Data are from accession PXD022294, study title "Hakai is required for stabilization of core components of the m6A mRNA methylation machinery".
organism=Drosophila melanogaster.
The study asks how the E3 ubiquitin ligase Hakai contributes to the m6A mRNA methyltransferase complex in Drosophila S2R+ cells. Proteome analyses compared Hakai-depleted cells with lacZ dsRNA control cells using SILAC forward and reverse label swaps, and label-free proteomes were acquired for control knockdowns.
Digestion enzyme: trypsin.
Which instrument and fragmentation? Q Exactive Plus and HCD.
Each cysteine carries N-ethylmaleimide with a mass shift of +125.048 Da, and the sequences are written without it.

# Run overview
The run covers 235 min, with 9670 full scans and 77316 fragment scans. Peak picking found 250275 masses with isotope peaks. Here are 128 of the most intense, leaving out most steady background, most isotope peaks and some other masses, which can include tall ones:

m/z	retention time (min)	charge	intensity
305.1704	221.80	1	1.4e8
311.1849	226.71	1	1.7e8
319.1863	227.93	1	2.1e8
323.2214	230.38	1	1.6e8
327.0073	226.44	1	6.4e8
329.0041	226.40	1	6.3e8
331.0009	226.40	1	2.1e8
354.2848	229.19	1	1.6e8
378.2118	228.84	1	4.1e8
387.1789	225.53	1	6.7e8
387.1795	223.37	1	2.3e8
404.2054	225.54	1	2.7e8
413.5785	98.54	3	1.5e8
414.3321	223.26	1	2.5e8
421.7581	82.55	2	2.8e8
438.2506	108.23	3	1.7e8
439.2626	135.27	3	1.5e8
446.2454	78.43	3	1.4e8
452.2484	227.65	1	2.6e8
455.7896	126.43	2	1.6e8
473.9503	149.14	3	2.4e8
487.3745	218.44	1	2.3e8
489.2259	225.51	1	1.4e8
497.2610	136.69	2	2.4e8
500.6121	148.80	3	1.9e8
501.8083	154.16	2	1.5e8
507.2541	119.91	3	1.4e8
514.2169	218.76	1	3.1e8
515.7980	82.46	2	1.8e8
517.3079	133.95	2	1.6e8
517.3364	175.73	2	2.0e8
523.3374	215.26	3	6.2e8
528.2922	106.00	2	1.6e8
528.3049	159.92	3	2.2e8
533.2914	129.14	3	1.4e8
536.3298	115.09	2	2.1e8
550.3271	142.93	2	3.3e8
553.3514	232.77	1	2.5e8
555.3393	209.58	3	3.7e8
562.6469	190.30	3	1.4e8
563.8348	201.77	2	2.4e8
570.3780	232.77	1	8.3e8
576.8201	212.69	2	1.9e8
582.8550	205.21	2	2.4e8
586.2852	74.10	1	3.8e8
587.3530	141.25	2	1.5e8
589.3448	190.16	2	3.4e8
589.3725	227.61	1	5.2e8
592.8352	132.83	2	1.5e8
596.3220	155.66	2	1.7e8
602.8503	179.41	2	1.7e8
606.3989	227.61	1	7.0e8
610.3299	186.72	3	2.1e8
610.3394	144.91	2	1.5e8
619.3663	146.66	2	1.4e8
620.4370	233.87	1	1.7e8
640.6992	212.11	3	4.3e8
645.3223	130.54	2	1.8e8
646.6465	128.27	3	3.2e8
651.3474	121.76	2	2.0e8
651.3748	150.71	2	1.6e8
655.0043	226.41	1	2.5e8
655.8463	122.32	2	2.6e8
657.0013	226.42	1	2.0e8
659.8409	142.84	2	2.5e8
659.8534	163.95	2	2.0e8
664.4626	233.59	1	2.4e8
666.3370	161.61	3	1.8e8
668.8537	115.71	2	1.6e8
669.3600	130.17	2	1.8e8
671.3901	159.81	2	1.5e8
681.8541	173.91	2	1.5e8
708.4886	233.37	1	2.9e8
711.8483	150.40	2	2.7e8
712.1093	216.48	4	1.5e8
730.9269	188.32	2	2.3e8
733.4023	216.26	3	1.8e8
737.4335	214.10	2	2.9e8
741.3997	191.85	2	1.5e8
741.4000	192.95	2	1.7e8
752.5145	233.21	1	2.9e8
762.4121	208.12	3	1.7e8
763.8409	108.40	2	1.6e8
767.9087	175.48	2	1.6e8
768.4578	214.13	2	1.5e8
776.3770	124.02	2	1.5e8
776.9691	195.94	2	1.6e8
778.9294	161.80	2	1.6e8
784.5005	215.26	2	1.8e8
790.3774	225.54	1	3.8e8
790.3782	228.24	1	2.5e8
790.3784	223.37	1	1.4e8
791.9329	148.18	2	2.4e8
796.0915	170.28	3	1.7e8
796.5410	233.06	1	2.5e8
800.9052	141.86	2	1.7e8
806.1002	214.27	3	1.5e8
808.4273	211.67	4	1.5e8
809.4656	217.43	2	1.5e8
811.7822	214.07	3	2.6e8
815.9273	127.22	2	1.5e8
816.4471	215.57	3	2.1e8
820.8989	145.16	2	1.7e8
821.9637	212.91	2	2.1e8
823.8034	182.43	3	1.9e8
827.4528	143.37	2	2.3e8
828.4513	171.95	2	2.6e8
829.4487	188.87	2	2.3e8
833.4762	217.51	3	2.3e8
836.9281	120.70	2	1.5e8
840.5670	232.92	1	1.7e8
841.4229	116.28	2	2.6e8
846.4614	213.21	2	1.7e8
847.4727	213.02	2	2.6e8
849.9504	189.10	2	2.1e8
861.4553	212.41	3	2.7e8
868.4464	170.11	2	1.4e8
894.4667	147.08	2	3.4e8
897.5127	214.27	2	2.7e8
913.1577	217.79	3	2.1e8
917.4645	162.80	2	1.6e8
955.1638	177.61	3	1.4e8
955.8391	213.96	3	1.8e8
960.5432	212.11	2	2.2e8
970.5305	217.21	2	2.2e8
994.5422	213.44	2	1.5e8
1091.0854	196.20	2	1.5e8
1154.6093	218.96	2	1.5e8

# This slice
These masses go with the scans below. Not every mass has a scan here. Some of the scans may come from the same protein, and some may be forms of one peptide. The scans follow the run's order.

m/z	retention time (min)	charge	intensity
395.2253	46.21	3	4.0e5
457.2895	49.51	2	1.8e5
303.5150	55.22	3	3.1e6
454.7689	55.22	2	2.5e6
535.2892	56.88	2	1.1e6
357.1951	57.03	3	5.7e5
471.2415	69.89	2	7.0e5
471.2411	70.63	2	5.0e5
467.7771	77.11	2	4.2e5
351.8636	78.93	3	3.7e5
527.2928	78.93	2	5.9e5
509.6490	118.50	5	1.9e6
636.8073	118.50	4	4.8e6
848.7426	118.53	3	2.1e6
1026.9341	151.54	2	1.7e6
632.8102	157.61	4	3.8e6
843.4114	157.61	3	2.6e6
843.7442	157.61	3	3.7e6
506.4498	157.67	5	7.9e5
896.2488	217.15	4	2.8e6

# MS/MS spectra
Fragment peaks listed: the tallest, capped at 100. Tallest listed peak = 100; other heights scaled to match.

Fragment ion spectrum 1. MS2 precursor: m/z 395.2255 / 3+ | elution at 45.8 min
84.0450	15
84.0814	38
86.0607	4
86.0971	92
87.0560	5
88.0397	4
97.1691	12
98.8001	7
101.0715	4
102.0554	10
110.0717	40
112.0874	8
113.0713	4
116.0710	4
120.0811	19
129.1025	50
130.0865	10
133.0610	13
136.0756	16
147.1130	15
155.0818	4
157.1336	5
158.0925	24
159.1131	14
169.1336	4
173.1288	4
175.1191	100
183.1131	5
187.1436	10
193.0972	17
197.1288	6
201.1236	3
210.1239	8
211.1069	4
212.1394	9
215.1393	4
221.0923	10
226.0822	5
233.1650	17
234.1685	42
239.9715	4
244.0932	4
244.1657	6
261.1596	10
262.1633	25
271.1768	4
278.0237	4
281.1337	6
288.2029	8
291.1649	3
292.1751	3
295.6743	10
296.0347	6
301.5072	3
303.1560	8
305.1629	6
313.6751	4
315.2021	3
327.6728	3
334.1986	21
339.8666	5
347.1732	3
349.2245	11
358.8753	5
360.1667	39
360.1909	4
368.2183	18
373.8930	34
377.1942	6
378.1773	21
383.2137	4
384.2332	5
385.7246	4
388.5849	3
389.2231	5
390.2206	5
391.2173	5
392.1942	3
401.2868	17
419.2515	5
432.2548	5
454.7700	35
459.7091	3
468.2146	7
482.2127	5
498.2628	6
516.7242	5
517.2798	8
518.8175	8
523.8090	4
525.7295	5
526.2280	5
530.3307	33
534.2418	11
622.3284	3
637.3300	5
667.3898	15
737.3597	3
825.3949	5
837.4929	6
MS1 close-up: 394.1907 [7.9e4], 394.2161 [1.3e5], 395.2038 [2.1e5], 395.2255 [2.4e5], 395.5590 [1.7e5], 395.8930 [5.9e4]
Assigned peaks: y1 +R (175.1191); y2 +L (288.2029); y3 +L (401.2868); y4 +E (530.3307); y5 +H (667.3898); y5 2+ (334.1986); y7 +AV (837.4929); y7 2+ (419.2515); y8 2+ +A (454.7700); y9 2+ +K (518.8175); b3 +M[Oxidation]KA (347.1732); b5 +AV (517.2798); b6 2+ +H (327.6728); b7 2+ +E (392.1942); y1-NH3 (158.0925); y2-NH3 (271.1768); b2-CH4SO (212.1394); parent-CH4SO 3+ (373.8930); parent-H2O 3+ (389.2231); immonium E-H2O (84.0450); immonium K-NH3 (84.0814); immonium L/I (86.0971); immonium E (102.0554); immonium H (110.0717); immonium R-NH3 (112.0874)
Top hit: M[Oxidation]KAAVHELLR (99%)

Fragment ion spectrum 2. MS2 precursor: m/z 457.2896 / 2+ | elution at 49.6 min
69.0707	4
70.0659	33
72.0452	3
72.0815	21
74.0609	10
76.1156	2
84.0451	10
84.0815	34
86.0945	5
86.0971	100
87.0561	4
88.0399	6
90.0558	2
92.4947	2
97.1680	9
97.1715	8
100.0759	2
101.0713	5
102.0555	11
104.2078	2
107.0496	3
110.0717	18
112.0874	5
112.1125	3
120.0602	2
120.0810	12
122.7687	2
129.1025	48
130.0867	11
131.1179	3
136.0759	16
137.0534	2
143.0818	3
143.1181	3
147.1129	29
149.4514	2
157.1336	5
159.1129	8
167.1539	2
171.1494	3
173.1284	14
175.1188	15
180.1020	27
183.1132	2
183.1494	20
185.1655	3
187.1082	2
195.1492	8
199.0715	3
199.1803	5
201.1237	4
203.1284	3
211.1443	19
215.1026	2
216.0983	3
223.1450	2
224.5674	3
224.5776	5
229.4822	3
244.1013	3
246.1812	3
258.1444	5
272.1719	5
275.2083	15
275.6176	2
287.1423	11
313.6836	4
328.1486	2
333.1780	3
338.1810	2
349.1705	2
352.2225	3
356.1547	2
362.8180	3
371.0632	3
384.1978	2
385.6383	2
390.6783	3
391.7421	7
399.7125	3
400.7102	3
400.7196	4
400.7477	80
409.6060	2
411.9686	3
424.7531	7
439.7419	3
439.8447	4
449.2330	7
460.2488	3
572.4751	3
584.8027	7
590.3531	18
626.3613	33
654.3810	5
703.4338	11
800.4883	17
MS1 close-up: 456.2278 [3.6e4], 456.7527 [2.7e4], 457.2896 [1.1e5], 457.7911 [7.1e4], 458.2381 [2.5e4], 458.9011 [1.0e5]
Assigned peaks: y1 +K (147.1129); y2 +K (275.2083); y5 +SVE (590.3531); y6 +I (703.4338); y6 2+ (352.2225); y7 +P (800.4883); y7 2+ (400.7477); b2 +IP (211.1443); y1-H2O (129.1025); y1-NH3 (130.0867); y7-H2O 2+ (391.7421); a2 (183.1494); int(SV-CO) (159.1129); int(IS-CO) (173.1284); int(IS-H2O) (183.1132); int(SV) (187.1082); int(IS) (201.1237); int(EK) (258.1444); int(PISVEK) (654.3810); immonium P (70.0659); immonium V (72.0815); immonium E-H2O (84.0451); immonium K-NH3 (84.0815); immonium L/I (86.0971); immonium E (102.0555)
Top hit: IPISVEKK (65%); or something else (35%)

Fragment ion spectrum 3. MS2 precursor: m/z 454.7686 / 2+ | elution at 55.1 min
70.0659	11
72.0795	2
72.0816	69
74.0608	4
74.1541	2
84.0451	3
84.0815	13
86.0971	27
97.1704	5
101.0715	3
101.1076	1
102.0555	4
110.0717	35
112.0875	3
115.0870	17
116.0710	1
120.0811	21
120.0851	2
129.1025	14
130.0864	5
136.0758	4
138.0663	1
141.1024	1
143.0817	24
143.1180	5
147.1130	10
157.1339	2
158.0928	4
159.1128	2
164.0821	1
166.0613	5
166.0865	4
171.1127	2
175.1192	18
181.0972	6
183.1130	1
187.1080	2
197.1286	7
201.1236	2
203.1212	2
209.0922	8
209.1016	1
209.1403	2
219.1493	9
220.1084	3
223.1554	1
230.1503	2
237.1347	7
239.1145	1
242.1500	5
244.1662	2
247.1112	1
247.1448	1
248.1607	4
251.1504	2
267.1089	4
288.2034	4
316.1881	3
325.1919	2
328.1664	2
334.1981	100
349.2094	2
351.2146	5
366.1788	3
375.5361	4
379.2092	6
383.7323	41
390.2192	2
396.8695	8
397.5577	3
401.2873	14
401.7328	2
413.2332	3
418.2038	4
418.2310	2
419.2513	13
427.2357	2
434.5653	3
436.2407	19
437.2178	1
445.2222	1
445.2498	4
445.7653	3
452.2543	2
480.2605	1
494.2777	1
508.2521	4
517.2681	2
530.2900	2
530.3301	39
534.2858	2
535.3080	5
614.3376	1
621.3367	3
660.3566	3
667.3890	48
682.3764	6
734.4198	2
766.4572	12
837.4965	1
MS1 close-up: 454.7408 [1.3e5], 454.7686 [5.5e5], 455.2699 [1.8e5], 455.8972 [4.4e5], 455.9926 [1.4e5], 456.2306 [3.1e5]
Compared with scan 1, this peptide measures about 275.13 Da lighter. Shared peaks include scan 1's y1, y2, y3, y4, y5, y5 2+, y7 and y7 2+. Moved by the same mass: that scan's b5 to 242.1500 (b3 here).
Assigned peaks: y1 +R (175.1192); y2 +L (288.2034); y3 +L (401.2873); y4 +E (530.3301); y5 +H (667.3890); y5 2+ (334.1981); y6 +V (766.4572); y6 2+ (383.7323); y7 +A (837.4965); y7 2+ (419.2513); b2 +AA (143.0817); b3 +V (242.1500); b4 +H (379.2092); b5 +E (508.2521); b6 +L (621.3367); b7 +L (734.4198); y1-NH3 (158.0928); y5-H2O 2+ (325.1919); a2 (115.0870); a4 (351.2146); a5 (480.2605); parent-H2O 2+ (445.7653); int(AV-CO) (143.1180); int(AV) (171.1127); int(VH-CO) (209.1403); int(VH) (237.1347); int(HE-CO) (239.1145); int(HE) (267.1089); int(VHE) (366.1788); int(AVHE) (437.2178); immonium V (72.0816); immonium E-H2O (84.0451); immonium L/I (86.0971); immonium E (102.0555); immonium H (110.0717); immonium R-NH3 (112.0875)
Top hit: AAVHELLR (99%)

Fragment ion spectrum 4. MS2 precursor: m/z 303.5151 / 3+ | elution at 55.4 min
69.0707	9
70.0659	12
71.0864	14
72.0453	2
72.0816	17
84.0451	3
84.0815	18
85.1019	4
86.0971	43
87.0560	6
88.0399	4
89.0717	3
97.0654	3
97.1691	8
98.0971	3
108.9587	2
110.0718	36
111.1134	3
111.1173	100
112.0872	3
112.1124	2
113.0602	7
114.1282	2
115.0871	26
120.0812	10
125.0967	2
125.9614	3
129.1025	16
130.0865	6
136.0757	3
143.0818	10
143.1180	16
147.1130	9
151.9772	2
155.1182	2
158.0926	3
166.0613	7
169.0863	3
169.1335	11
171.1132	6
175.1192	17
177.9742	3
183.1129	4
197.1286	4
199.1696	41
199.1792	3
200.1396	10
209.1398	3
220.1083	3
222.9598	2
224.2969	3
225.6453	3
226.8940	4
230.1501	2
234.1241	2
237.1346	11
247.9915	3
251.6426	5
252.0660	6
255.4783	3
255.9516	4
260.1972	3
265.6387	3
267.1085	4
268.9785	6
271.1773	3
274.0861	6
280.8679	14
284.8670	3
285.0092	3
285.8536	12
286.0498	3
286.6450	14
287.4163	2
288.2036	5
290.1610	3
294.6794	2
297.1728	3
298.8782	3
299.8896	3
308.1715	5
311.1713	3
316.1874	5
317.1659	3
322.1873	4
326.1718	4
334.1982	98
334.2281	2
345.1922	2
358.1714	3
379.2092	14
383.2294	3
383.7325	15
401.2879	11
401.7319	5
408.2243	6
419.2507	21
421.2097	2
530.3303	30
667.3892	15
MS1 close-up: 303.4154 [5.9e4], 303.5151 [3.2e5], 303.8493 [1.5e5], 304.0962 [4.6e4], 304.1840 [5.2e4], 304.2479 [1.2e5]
The same neutral mass as scan 3, at another charge and at about the same time. The peaks in common include that scan's y1, y2, y3, y4, y5, y5 2+, y6 2+ and y7 2+.
Assigned peaks: y1 +R (175.1192); y2 +L (288.2036); y3 +L (401.2879); y4 +E (530.3303); y5 +H (667.3892); y5 2+ (334.1982); y6 2+ +V (383.7325); y7 2+ +A (419.2507); b2 +AA (143.0818); b4 +VH (379.2092); b6 2+ +EL (311.1713); y1-NH3 (158.0926); y2-NH3 (271.1773); a2 (115.0871); int(AVH) (308.1715); immonium V (72.0816); immonium E-H2O (84.0451); immonium L/I (86.0971); immonium H (110.0718); immonium R-NH3 (112.0872)
Top hit: AAVHELLR (99%)

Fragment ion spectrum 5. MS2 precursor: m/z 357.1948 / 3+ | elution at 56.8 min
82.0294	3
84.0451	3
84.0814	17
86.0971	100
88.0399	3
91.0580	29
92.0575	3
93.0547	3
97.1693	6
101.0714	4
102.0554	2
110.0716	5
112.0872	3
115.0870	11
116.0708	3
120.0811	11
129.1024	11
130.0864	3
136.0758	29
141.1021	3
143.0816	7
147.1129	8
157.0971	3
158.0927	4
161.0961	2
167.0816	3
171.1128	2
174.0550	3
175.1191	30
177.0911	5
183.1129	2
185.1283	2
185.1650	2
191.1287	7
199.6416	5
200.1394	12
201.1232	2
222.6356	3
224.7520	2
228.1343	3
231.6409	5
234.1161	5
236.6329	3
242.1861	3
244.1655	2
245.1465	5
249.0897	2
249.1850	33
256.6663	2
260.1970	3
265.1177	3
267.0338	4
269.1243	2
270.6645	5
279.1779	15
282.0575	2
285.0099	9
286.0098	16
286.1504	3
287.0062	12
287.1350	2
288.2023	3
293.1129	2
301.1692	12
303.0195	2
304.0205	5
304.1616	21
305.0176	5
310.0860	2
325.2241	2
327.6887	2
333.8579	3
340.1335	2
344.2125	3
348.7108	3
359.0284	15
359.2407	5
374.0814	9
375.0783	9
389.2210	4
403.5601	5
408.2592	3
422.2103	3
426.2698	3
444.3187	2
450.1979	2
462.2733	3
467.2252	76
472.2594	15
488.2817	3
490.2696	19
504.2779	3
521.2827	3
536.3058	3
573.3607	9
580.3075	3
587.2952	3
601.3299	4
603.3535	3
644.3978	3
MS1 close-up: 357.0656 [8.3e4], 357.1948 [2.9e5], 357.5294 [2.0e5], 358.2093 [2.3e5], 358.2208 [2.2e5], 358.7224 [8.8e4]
Assigned peaks: y1 +R (175.1191); y2 +E (304.1616); y3 +Y (467.2252); y3 2+ (234.1161); y4 +L (580.3075); b2 +KL (242.1861); b3 +M[Oxidation] (389.2210); b4 +T (490.2696); b5 +L (603.3535); y1-NH3 (158.0927); y2-H2O (286.1504); y2-NH3 (287.1350); y3-NH3 (450.1979); b3-CH4SO (325.2241); b4-CH4SO (426.2698); b4-H2O (472.2594); b4-H2O 2+ (236.6329); a4 (462.2733); int(M[Oxidation]T) (249.0897); int(YE-CO) (265.1177); int(YE) (293.1129); immonium E-H2O (84.0451); immonium K-NH3 (84.0814); immonium L/I (86.0971); immonium E (102.0554); immonium R-NH3 (112.0872); immonium Y (136.0758)
Top hit: KLM[Oxidation]TLYER (99%)

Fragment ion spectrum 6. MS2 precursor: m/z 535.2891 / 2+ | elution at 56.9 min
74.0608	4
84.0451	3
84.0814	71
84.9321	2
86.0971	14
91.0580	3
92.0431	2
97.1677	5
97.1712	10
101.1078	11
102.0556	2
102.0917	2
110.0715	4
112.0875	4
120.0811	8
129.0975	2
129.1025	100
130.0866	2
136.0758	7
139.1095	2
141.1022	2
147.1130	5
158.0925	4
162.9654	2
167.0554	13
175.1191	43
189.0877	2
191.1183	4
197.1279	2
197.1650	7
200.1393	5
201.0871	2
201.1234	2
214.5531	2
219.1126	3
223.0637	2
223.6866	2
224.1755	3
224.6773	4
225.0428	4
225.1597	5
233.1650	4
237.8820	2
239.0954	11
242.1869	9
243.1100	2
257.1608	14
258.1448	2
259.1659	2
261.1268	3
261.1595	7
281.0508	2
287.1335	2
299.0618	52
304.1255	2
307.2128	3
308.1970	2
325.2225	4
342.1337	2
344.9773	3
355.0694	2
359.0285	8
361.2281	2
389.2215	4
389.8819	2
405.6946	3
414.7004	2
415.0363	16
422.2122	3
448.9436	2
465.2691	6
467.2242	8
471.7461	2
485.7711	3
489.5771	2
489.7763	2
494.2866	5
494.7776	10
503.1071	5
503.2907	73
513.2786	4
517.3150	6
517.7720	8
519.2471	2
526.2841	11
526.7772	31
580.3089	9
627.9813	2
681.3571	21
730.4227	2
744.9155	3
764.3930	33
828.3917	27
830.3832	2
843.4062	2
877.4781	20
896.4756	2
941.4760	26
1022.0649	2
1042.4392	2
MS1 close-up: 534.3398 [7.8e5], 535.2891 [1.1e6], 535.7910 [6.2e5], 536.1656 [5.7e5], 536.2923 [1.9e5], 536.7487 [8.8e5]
The same neutral mass as scan 5, at another charge and at about the same time. Shared peaks include scan 5's b2, b3, y1, y3 and y4.
Assigned peaks: y1 +R (175.1191); y3 +YE (467.2242); y4 +L (580.3089); y5 +T (681.3571); y6 +M[Oxidation] (828.3917); y6 2+ (414.7004); y7 +L (941.4760); b2 +KL (242.1869); b3 +M[Oxidation] (389.2215); y1-NH3 (158.0925); y2-NH3 (287.1335); y6-CH4SO (764.3930); y6-H2O 2+ (405.6946); y7-CH4SO (877.4781); b2-H2O (224.1755); b2-NH3 (225.1597); b3-CH4SO (325.2225); a1 (101.1078); a3 (361.2281); parent-CH4SO 2+ (503.2907); parent-H2O 2+ (526.2841); parent-NH3 2+ (526.7772); immonium T (74.0608); immonium E-H2O (84.0451); immonium K-NH3 (84.0814); immonium L/I (86.0971); immonium E (102.0556); immonium R-NH3 (112.0875); immonium Y (136.0758)
Top hit: KLM[Oxidation]TLYER (99%)

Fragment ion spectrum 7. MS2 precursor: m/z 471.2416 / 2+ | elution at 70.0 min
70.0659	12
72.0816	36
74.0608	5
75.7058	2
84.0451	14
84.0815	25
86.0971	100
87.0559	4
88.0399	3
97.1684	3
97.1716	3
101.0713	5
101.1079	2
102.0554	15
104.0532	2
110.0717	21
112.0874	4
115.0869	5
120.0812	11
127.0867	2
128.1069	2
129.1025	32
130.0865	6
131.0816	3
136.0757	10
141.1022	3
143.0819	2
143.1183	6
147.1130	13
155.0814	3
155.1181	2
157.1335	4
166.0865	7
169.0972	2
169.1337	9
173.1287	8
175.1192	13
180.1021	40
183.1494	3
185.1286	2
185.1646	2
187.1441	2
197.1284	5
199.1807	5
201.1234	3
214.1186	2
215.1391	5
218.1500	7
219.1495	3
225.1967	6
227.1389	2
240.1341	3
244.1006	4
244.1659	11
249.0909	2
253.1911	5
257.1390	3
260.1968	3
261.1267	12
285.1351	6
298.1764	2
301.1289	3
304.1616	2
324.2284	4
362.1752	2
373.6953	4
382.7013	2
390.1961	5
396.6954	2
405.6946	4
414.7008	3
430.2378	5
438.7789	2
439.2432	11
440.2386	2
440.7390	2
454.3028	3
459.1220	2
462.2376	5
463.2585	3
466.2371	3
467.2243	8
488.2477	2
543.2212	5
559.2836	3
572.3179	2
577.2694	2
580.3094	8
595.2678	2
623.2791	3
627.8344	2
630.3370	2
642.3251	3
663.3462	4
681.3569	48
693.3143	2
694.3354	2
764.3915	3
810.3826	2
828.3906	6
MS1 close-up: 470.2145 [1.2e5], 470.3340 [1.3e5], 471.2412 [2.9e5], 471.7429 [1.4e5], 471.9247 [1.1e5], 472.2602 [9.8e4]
Against scan 5, this peptide measures about 128.09 Da lighter. Recurring here: that scan's y1, y2, y3 and y4. Moved by the same mass: scan 5's b3 to 261.1267 (b2 here), b4 to 362.1752 (b3 here).
Assigned peaks: y1 +R (175.1192); y2 +E (304.1616); y3 +Y (467.2243); y4 +L (580.3094); y5 +T (681.3569); y6 +M[Oxidation] (828.3906); y6 2+ (414.7008); b2 +LM[Oxidation] (261.1267); b3 +T (362.1752); y5-H2O (663.3462); y6-CH4SO (764.3915); y6-H2O (810.3826); y6-CH4SO 2+ (382.7013); y6-H2O 2+ (405.6946); b2-CH4SO (197.1284); b3-CH4SO (298.1764); parent-CH4SO 2+ (439.2432); parent-H2O 2+ (462.2376); immonium T (74.0608); immonium E-H2O (84.0451); immonium L/I (86.0971); immonium E (102.0554); immonium M (104.0532); immonium R-NH3 (112.0874); immonium Y (136.0757)
Top hit: LM[Oxidation]TLYER (99%)

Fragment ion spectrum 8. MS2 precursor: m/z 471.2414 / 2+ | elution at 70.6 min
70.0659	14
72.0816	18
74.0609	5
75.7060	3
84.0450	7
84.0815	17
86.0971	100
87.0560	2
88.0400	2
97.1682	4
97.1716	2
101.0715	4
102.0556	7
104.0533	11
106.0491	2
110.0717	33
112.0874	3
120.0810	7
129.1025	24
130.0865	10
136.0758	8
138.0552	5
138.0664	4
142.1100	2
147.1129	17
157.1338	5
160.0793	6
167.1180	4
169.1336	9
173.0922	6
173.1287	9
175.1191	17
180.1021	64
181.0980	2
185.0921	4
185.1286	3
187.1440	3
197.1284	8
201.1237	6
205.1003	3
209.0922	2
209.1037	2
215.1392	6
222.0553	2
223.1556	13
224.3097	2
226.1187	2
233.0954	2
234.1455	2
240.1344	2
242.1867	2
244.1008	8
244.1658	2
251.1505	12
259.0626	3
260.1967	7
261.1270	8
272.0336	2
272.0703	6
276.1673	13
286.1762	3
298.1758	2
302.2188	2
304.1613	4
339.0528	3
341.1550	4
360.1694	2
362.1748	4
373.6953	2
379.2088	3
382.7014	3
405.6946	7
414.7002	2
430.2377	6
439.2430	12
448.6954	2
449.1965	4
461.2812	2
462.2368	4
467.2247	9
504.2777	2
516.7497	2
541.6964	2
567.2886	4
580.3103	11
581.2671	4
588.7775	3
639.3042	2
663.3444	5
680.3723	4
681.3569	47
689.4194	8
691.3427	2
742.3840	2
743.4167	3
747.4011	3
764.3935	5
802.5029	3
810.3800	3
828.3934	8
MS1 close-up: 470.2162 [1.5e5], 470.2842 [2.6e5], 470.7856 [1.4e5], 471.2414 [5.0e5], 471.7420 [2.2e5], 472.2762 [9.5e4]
Same precursor as scan 7. Shared peaks include scan 7's b3, y1, y2, y3, y4, y5, y6 and y6 2+.
Assigned peaks: y1 +R (175.1191); y2 +E (304.1613); y3 +Y (467.2247); y4 +L (580.3103); y5 +T (681.3569); y6 +M[Oxidation] (828.3934); y6 2+ (414.7002); b2 +LM[Oxidation] (261.1270); b3 +T (362.1748); y5-H2O (663.3444); y6-CH4SO (764.3935); y6-H2O (810.3800); y6-CH4SO 2+ (382.7014); y6-H2O 2+ (405.6946); b2-CH4SO (197.1284); b3-CH4SO (298.1758); parent-CH4SO 2+ (439.2430); parent-H2O 2+ (462.2368); immonium T (74.0609); immonium E-H2O (84.0450); immonium L/I (86.0971); immonium E (102.0556); immonium M (104.0533); immonium R-NH3 (112.0874); immonium Y (136.0758)
Top hit: LM[Oxidation]TLYER (99%)
Probable second peptide in the scan: HLSTAGILK, charge 2, m/z 470.28; its peaks: y1 (147.1129); b2 (251.1505); y2 (260.1967); b6 (567.2886); b7 (680.3723); y7 (689.4194); y8 (802.5029)

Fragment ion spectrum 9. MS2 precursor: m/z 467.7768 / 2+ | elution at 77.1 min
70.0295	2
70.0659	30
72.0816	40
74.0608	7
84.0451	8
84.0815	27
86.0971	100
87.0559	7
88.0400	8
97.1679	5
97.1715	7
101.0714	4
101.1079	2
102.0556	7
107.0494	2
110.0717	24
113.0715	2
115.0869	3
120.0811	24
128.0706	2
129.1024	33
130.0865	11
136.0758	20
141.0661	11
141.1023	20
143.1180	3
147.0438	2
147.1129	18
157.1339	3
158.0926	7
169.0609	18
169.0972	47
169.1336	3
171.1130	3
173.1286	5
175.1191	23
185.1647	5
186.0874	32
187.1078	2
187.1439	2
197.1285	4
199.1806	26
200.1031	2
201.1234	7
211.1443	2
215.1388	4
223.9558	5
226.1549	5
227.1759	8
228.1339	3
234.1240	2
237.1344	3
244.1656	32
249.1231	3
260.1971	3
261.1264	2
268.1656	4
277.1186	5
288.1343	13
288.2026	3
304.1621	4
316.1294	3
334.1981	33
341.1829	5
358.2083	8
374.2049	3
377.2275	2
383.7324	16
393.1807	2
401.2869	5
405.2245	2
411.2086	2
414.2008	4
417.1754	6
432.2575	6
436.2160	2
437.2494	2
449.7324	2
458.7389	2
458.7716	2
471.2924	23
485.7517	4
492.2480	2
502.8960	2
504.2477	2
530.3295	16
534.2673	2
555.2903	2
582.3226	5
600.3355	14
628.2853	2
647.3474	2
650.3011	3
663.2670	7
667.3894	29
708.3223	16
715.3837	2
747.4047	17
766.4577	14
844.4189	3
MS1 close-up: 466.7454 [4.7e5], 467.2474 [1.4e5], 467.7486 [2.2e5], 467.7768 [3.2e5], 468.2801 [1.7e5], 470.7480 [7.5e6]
Relative to scan 4, this peptide measures about 26.02 Da heavier. Shared peaks include scan 4's y1, y2, y3, y4, y5, y5 2+ and y6 2+. Moved by the same mass: that scan's b2 to 169.0972, b4 to 405.2245.
Assigned peaks: y1 +R (175.1191); y2 +L (288.2026); y3 +L (401.2869); y4 +E (530.3295); y5 +H (667.3894); y5 2+ (334.1981); y6 +V (766.4577); y6 2+ (383.7324); b2 +[Delta:H(2)C(2)]-AA (169.0972); b3 +V (268.1656); b4 +H (405.2245); b5 +E (534.2673); b6 +L (647.3474); y1-NH3 (158.0926); a1 (70.0659); a2 (141.1023); a4 (377.2275); parent-H2O 2+ (458.7716); int(AV-CO) (143.1180); int(AV) (171.1130); int(LL-CO) (199.1806); int(LL) (227.1759); int(VH) (237.1344); immonium V (72.0816); immonium E-H2O (84.0451); immonium L/I (86.0971); immonium E (102.0556); immonium H (110.0717)
Top hit: [Delta:H(2)C(2)]-AAVHELLR (55%); or something else (45%)

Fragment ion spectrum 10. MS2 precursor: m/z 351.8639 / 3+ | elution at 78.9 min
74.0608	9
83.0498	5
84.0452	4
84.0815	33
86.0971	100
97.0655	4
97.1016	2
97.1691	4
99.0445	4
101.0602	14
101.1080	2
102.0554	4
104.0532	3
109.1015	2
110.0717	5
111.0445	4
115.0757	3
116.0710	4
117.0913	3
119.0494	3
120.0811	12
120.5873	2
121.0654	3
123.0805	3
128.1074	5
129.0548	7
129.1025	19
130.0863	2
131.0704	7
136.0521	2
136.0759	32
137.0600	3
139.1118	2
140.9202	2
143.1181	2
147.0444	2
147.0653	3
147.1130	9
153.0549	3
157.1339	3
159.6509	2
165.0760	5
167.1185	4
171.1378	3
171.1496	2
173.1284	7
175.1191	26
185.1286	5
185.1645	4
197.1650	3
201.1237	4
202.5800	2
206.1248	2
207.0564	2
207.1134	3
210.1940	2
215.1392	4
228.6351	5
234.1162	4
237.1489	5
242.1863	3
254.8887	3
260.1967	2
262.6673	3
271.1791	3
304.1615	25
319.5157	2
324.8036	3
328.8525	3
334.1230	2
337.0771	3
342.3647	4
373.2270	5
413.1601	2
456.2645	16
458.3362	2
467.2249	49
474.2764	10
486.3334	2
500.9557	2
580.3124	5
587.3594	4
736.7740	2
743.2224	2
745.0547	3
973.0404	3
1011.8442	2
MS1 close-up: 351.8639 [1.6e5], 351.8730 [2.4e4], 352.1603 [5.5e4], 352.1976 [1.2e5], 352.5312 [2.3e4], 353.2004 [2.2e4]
Compared with scan 5, the neutral mass is about 15.99 Da lighter. Recurring here: scan 5's b2, y1, y2, y3, y3 2+ and y4. Shifted by that mass: that scan's b3 to 373.2270, b4 to 474.2764, b5 to 587.3594.
Assigned peaks: y1 +R (175.1191); y2 +E (304.1615); y3 +Y (467.2249); y3 2+ (234.1162); y4 +L (580.3124); b2 +KL (242.1863); b3 +M (373.2270); b4 +T (474.2764); b5 +L (587.3594); b4-H2O (456.2645); b4-H2O 2+ (228.6351); a1 (101.1080); int(TL) (215.1392); immonium T (74.0608); immonium E-H2O (84.0452); immonium K-NH3 (84.0815); immonium L/I (86.0971); immonium E (102.0554); immonium M (104.0532); immonium Y (136.0759)
Top hit: KLMTLYER (99%)

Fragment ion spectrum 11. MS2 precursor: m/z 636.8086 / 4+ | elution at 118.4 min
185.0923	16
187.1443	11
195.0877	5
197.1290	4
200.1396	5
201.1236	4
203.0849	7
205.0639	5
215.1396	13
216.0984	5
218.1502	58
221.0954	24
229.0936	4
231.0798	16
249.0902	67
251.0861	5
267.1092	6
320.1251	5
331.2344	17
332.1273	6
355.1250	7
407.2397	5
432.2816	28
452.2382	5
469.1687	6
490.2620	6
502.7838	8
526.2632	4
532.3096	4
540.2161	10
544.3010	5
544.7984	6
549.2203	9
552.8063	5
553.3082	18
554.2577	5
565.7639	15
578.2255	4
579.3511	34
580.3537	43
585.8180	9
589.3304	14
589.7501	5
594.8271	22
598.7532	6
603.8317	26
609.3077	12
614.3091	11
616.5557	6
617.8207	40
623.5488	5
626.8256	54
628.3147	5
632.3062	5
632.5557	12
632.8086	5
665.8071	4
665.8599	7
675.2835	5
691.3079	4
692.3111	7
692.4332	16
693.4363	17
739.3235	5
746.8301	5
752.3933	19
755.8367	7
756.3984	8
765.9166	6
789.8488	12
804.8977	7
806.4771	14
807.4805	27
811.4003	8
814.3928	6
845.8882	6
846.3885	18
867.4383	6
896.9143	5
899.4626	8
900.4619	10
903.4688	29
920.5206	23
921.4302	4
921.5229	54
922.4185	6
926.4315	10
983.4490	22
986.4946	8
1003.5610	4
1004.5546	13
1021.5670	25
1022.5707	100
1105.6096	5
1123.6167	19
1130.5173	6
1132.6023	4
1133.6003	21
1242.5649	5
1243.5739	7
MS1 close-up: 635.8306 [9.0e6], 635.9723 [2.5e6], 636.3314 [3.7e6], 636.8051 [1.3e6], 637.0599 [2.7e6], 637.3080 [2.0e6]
Assigned peaks: y2 +AK (218.1502); y5 +SQV (532.3096); y7 +SH (756.3984); y8 +F (903.4688); y8 2+ (452.2382); y12 2+ (665.8599); y14 2+ +TV (765.9166); b2 +EH (267.1092); y2-H2O (200.1396); y2-NH3 (201.1236); b9-H2O 2+ (549.2203); b10-H2O 2+ (598.7532); b13-H2O 2+ (755.8367); parent-H2O 4+ (632.3062); parent-NH3 4+ (632.5557); parent-NH3 4+ isotope (632.8086)
Top hit: EHNKDDM[Oxidation]QTVVNTIFSHSQVAK (90%)
Probable second peptide in the scan: M[Oxidation]TTNNIFTIAK, charge 2, m/z 635.33; its peaks: b2 (249.0902); y3 (331.2344); y4 (432.2816); b5 (578.2255); y5 (579.3511); b6 (691.3079); y6 (692.4332); y7 (806.4771); y8 (920.5206); y9 (1021.5670)

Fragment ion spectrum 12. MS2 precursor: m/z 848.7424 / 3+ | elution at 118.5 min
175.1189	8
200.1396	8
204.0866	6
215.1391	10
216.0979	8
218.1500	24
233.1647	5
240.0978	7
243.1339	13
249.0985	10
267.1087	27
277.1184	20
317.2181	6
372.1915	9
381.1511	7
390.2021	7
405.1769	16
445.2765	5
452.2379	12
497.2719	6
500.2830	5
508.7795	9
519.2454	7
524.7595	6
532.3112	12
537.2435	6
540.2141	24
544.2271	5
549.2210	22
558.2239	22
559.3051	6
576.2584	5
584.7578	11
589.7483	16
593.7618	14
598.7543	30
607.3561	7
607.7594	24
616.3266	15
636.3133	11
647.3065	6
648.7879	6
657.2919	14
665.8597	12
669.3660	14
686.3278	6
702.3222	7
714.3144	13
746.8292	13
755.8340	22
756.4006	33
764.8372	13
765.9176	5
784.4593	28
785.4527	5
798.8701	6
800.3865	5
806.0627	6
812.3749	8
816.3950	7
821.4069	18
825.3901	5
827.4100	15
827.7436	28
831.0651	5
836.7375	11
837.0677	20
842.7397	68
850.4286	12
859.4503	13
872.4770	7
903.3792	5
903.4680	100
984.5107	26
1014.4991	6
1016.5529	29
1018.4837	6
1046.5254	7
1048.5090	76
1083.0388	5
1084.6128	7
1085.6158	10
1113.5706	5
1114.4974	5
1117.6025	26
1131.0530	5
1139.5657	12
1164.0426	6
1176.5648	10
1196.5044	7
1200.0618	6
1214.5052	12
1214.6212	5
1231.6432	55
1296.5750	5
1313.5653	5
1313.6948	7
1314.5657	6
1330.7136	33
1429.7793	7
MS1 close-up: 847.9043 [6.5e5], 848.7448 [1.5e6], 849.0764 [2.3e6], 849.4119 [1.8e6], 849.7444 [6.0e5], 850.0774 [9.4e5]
The same neutral mass as scan 11, at another charge and at about the same time. The peaks in common include scan 11's b2, y2, y5, y7, y8, y8 2+, y12 2+ and y14 2+.
Assigned peaks: y2 +AK (218.1500); y3 +V (317.2181); y4 +Q (445.2765); y5 +S (532.3112); y6 +H (669.3660); y7 +S (756.4006); y8 +F (903.4680); y8 2+ (452.2379); y9 +I (1016.5529); y9 2+ (508.7795); y10 +T (1117.6025); y10 2+ (559.3051); y11 +N (1231.6432); y11 2+ (616.3266); y12 +V (1330.7136); y12 2+ (665.8597); y13 +V (1429.7793); y14 2+ +T (765.9176); y18 2+ (1018.4837); y20 2+ +NK (1139.5657); b2 +EH (267.1087); b3 +N (381.1511); b9 2+ (558.2239); b10 +V (1214.5052); b10 2+ (607.7594); b11 2+ +V (657.2919); b12 2+ +N (714.3144); b13 2+ +T (764.8372); b19 2+ (1114.4974); b20 2+ +V (1164.0426); y2-H2O (200.1396); y11-NH3 (1214.6212); y12-NH3 (1313.6948); y20-NH3 2+ (1131.0530); b2-H2O (249.0985); b9-H2O 2+ (549.2210); b10-H2O (1196.5044); b10-H2O 2+ (598.7543); b13-H2O 2+ (755.8340); b14-H2O 2+ (812.3749); parent-CH4SO 3+ (827.4100); parent-H2O 3+ (842.7397); int(TI) (215.1391); int(NT) (216.0979); parent-CH4SO 3+ isotope (827.7436)
Top hit: EHNKDDM[Oxidation]QTVVNTIFSHSQVAK (99%)

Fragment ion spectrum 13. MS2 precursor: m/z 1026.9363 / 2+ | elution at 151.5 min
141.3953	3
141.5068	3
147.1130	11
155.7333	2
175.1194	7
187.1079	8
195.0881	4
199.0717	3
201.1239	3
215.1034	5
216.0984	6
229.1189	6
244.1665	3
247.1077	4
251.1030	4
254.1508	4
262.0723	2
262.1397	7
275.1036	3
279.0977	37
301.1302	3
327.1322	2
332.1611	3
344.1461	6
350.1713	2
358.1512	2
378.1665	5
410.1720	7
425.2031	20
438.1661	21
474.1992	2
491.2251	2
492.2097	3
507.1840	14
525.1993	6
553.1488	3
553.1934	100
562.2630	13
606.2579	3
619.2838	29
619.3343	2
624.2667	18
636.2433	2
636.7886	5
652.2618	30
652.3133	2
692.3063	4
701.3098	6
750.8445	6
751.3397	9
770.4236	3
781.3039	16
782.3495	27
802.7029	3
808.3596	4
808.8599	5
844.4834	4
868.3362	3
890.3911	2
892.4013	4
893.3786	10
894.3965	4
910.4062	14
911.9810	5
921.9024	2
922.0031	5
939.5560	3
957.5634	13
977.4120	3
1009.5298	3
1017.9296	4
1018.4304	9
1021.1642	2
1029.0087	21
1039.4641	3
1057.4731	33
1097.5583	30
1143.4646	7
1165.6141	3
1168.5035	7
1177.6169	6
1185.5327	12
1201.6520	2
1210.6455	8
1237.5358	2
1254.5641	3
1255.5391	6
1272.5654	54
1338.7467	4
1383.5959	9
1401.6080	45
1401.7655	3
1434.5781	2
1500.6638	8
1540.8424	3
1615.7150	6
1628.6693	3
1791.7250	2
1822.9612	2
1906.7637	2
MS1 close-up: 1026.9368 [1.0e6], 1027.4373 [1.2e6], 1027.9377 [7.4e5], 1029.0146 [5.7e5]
Assigned peaks: y1 +K (147.1130); y2 +D (262.1397); y3 +Y (425.2031); y4 +H (562.2630); y5 +G (619.2838); y6 +Y (782.3495); y7 +Q (910.4062); y8 +F (1057.4731); y9 +Q (1185.5327); y10 +S (1272.5654); y10 2+ (636.7886); y11 +E (1401.6080); y11 2+ (701.3098); y12 +V (1500.6638); y12 2+ (750.8445); y13 +D (1615.7150); y13 2+ (808.3596); b2 +[Gln->pyro-Glu]-QY (275.1036); b3 +Y (438.1661); b4 +D (553.1934); b5 +V (652.2618); b6 +E (781.3039); b7 +S (868.3362); b9 +QF (1143.4646); b11 +QY (1434.5781); b13 +GH (1628.6693); b14 +Y (1791.7250); b15 +D (1906.7637); y7-H2O (892.4013); y7-NH3 (893.3786); y8-H2O (1039.4641); y9-NH3 (1168.5035); y10-H2O (1254.5641); y10-NH3 (1255.5391); y11-H2O (1383.5959); y11-H2O 2+ (692.3063); a2 (247.1077); a3 (410.1720); a4 (525.1993); a5 (624.2667); parent-H2O 2+ (1017.9296); parent-NH3 2+ (1018.4304); int(DV-CO) (187.1079); int(GH) (195.0881); int(VE-CO) (201.1239); int(DV) (215.1034); int(SQ) (216.0984); int(VE) (229.1189); int(YD-CO) (251.1030); int(YD) (279.0977); int(HY) (301.1302); int(YY) (327.1322); int(DVE) (344.1461); int(YGH) (358.1512); int(YDV) (378.1665); int(SQFQ) (491.2251); int(ESQF) (492.2097); y12 2+ isotope (751.3397); y13 2+ isotope (808.8599)
Top hit: [Gln->pyro-Glu]-QYYDVESQFQYGHYDK (99%)

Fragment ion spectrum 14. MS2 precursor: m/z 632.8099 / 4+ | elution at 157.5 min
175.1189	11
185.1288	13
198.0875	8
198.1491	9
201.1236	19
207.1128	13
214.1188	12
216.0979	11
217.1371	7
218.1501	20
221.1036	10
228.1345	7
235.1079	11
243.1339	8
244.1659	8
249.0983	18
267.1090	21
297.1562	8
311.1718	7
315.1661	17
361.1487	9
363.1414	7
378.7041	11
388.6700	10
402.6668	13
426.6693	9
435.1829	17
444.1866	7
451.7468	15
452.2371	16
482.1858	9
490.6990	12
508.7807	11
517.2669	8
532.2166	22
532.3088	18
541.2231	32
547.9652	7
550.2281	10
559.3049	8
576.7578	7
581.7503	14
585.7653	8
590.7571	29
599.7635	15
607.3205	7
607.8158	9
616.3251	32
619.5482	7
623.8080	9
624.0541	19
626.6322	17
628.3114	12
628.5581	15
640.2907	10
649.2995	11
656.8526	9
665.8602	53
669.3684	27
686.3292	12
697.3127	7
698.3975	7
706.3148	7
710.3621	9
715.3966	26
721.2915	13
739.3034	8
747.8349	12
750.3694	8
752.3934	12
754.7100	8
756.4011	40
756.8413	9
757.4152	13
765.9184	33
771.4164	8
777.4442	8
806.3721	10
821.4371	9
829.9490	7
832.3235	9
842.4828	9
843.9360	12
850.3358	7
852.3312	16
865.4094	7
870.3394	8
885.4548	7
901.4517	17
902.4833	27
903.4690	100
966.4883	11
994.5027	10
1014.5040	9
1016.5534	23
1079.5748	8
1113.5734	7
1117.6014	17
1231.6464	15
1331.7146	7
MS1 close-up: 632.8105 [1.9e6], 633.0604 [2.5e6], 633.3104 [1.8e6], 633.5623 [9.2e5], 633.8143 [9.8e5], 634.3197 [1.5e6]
Against scan 11, this peptide measures about 15.99 Da lighter. The peaks in common include that scan's b2, y2, y5, y7, y8, y8 2+, y12 2+ and y14 2+.
Assigned peaks: y2 +AK (218.1501); y5 +SQV (532.3088); y6 +H (669.3684); y7 +S (756.4011); y7 2+ (378.7041); y8 +F (903.4690); y8 2+ (452.2371); y9 +I (1016.5534); y9 2+ (508.7807); y10 +T (1117.6014); y10 2+ (559.3049); y11 +N (1231.6464); y11 2+ (616.3251); y12 2+ +V (665.8602); y13 2+ +V (715.3966); y14 2+ +T (765.9184); y15 2+ +Q (829.9490); y20 3+ (754.7100); b2 +EH (267.1090); b6 (739.3034); b7 +M (870.3394); b9 2+ +QT (550.2281); b10 2+ +V (599.7635); b11 2+ +V (649.2995); b12 2+ +N (706.3148); b13 2+ +T (756.8413); y2-NH3 (201.1236); y8-H2O (885.4548); y11-H2O 2+ (607.3205); y11-NH3 2+ (607.8158); y12-H2O 2+ (656.8526); y15-NH3 2+ (821.4371); b2-H2O (249.0983); b3-H2O (363.1414); b6-H2O (721.2915); b6-H2O 2+ (361.1487); b7-H2O (852.3312); b7-H2O 2+ (426.6693); b8-H2O 2+ (490.6990); b9-H2O 2+ (541.2231); b10-H2O 2+ (590.7571); b11-H2O 2+ (640.2907); b12-H2O 2+ (697.3127); b13-H2O 2+ (747.8349); parent-H2O 4+ (628.3114); parent-NH3 4+ (628.5581); int(NT-H2O) (198.0875); int(FS-CO) (207.1128); int(VN) (214.1188); int(NT) (216.0979); int(QV) (228.1345); int(FS) (235.1079); int(VNT-H2O) (297.1562); int(VNT) (315.1661)
Top hit: EHNKDDMQTVVNTIFSHSQVAK (99%)

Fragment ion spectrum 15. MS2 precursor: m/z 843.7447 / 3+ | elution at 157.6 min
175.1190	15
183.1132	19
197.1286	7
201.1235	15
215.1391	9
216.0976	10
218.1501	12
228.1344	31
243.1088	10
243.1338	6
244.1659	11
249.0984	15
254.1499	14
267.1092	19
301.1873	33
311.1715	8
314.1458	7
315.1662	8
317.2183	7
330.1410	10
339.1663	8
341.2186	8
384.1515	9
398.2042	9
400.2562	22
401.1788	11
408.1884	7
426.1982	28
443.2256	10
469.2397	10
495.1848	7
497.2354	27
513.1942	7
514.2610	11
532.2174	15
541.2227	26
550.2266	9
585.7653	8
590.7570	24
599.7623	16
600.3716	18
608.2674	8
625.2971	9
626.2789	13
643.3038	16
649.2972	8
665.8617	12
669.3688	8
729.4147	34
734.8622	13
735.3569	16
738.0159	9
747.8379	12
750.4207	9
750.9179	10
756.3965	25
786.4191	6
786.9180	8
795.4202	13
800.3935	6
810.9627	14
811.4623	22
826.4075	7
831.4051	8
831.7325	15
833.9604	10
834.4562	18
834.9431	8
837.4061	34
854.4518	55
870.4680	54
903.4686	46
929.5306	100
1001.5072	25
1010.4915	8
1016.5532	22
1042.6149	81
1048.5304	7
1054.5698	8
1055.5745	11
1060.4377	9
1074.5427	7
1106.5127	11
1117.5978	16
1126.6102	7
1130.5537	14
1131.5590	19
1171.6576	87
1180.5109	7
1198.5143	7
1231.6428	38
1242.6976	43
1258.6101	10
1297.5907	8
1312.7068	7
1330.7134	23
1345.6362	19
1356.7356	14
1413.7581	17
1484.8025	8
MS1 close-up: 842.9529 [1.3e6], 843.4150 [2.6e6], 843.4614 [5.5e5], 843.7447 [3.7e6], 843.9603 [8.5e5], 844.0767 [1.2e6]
Assigned peaks: y2 +AK (218.1501); y3 +V (317.2183); y6 +HSQ (669.3688); y7 +S (756.3965); y8 +F (903.4686); y9 +I (1016.5532); y10 +T (1117.5978); y11 +N (1231.6428); y12 +V (1330.7134); y12 2+ (665.8617); y18 2+ (1010.4915); y19 2+ +K (1074.5427); y20 2+ +N (1131.5590); y21 3+ +H (800.3935); b2 +EH (267.1092); b9 2+ (550.2266); b10 +V (1198.5143); b10 2+ (599.7623); b11 +V (1297.5907); b11 2+ (649.2972); b19 2+ (1106.5127); y2-NH3 (201.1235); y12-H2O (1312.7068); b2-H2O (249.0984); b9-H2O 2+ (541.2227); b10-H2O (1180.5109); b10-H2O 2+ (590.7570); b13-H2O 2+ (747.8379); parent-H2O 3+ (837.4061); int(VNT) (315.1662)
Top hit: EHNKDDMQTVVNTIFSHSQVAK at M+1 (99%)

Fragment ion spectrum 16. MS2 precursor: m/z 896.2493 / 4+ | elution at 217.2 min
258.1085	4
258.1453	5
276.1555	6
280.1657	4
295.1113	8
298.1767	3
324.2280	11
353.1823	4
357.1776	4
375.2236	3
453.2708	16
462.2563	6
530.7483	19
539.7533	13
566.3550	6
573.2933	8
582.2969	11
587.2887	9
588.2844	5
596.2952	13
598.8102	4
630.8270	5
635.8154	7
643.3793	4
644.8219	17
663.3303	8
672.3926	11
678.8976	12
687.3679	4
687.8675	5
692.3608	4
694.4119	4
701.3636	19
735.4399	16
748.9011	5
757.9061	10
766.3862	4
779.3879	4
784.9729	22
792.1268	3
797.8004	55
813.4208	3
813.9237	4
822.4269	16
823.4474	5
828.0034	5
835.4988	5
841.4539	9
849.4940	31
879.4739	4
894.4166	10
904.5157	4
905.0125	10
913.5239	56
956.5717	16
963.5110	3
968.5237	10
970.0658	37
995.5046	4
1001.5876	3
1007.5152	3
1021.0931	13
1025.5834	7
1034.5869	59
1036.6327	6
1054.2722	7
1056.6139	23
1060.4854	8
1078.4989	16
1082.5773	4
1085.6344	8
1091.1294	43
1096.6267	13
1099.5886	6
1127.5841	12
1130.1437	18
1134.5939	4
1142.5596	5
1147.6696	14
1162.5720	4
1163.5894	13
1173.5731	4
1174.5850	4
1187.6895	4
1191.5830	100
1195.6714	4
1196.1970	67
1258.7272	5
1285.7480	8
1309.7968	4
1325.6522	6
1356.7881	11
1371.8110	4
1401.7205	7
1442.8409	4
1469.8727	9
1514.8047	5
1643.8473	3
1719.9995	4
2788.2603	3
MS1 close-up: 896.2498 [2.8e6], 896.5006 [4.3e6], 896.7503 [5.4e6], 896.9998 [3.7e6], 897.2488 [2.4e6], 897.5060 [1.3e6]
Assigned peaks: y2 +EK (276.1555); y3 +V (375.2236); y4 +S (462.2563); y6 +PI (672.3926); y10 (1085.6344); y12 +SI (1285.7480); y12 2+ (643.3793); y13 +A (1356.7881); y13 2+ (678.8976); y14 +I (1469.8727); y14 2+ (735.4399); y15 2+ +V (784.9729); y16 2+ +E (849.4940); y17 2+ +Q (913.5239); y18 2+ +L (970.0658); y19 2+ +E (1034.5869); y20 2+ +L (1091.1294); y21 2+ +L (1147.6696); y22 2+ +P (1196.1970); y22 3+ (797.8004); y23 3+ +L (835.4988); y30 3+ (1096.6267); b2 +FM[Oxidation] (295.1113); b6 (779.3879); b7 +D (894.4166); b9 +PS (1078.4989); b9 2+ (539.7533); b10 +L (1191.5830); b10 2+ (596.2952); b11 2+ +P (644.8219); b12 +L (1401.7205); b12 2+ (701.3636); b13 +L (1514.8047); b13 2+ (757.9061); b14 +E (1643.8473); b14 2+ (822.4269); b17 2+ +LQE (1007.5152); y2-H2O (258.1453); y17-H2O 2+ (904.5157); y17-NH3 2+ (905.0125); y19-H2O 2+ (1025.5834); y22-NH3 2+ (1187.6895); b9-H2O (1060.4854); b9-H2O 2+ (530.7483); b10-CH4SO (1127.5841); b10-H2O (1173.5731); b10-H2O 2+ (587.2887); b11-H2O 2+ (635.8154); b12-H2O 2+ (692.3608); b13-H2O 2+ (748.9011); b14-H2O 2+ (813.4208); a10 (1163.5894); int(QE) (258.1085); int(PSL-H2O) (280.1657); int(PSL) (298.1767); int(LPL) (324.2280); int(QEV) (357.1776); int(PLLE) (453.2708); int(PLLEL) (566.3550); int(PLLELQ) (694.4119); b14-H2O 2+ isotope (813.9237); b10-H2O isotope (1174.5850)
Top hit: FM[Oxidation]QSLRDPSLPLLELQEVIASISGRIPISVEK (99%)

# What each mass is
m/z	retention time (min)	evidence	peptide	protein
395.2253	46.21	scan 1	M[Oxidation]KAAVHELLR	Acc
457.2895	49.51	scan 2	IPISVEKK (uncertain)	Acc, if the peptide is right
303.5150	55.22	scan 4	AAVHELLR	Acc
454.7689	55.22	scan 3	AAVHELLR	Acc
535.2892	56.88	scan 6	KLM[Oxidation]TLYER	Acc
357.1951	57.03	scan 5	KLM[Oxidation]TLYER	Acc
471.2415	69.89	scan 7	LM[Oxidation]TLYER	Acc
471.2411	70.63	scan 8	LM[Oxidation]TLYER	Acc
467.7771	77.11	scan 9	[Delta:H(2)C(2)]-AAVHELLR (uncertain)	Acc, if the peptide is right
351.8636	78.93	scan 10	KLMTLYER	Acc
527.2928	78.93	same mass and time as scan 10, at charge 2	KLMTLYER	Acc
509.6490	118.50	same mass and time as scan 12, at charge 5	EHNKDDM[Oxidation]QTVVNTIFSHSQVAK	Acc
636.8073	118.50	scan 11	EHNKDDM[Oxidation]QTVVNTIFSHSQVAK	Acc
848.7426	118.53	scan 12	EHNKDDM[Oxidation]QTVVNTIFSHSQVAK	Acc
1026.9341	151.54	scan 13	[Gln->pyro-Glu]-QYYDVESQFQYGHYDK	Acc
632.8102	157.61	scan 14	EHNKDDMQTVVNTIFSHSQVAK	Acc
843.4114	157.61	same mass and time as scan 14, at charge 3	EHNKDDMQTVVNTIFSHSQVAK	Acc
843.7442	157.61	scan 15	EHNKDDMQTVVNTIFSHSQVAK at M+1	Acc
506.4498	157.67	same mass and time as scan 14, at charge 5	EHNKDDMQTVVNTIFSHSQVAK	Acc
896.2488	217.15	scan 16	FM[Oxidation]QSLRDPSLPLLELQEVIASISGRIPISVEK	Acc

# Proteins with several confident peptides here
- Scans 1, 3, 4, 5, 6, 7, 8, 10, 11, 12, 13, 14, 15 and 16: 7 peptides of Acetyl-CoA carboxylase, isoform A (Acc, A1Z784). These scans cover residues 1021-1052, 1056-1063, 1119-1144 and 1151-1172 of its 2482 residues. Scans 2 and 9 may belong here too.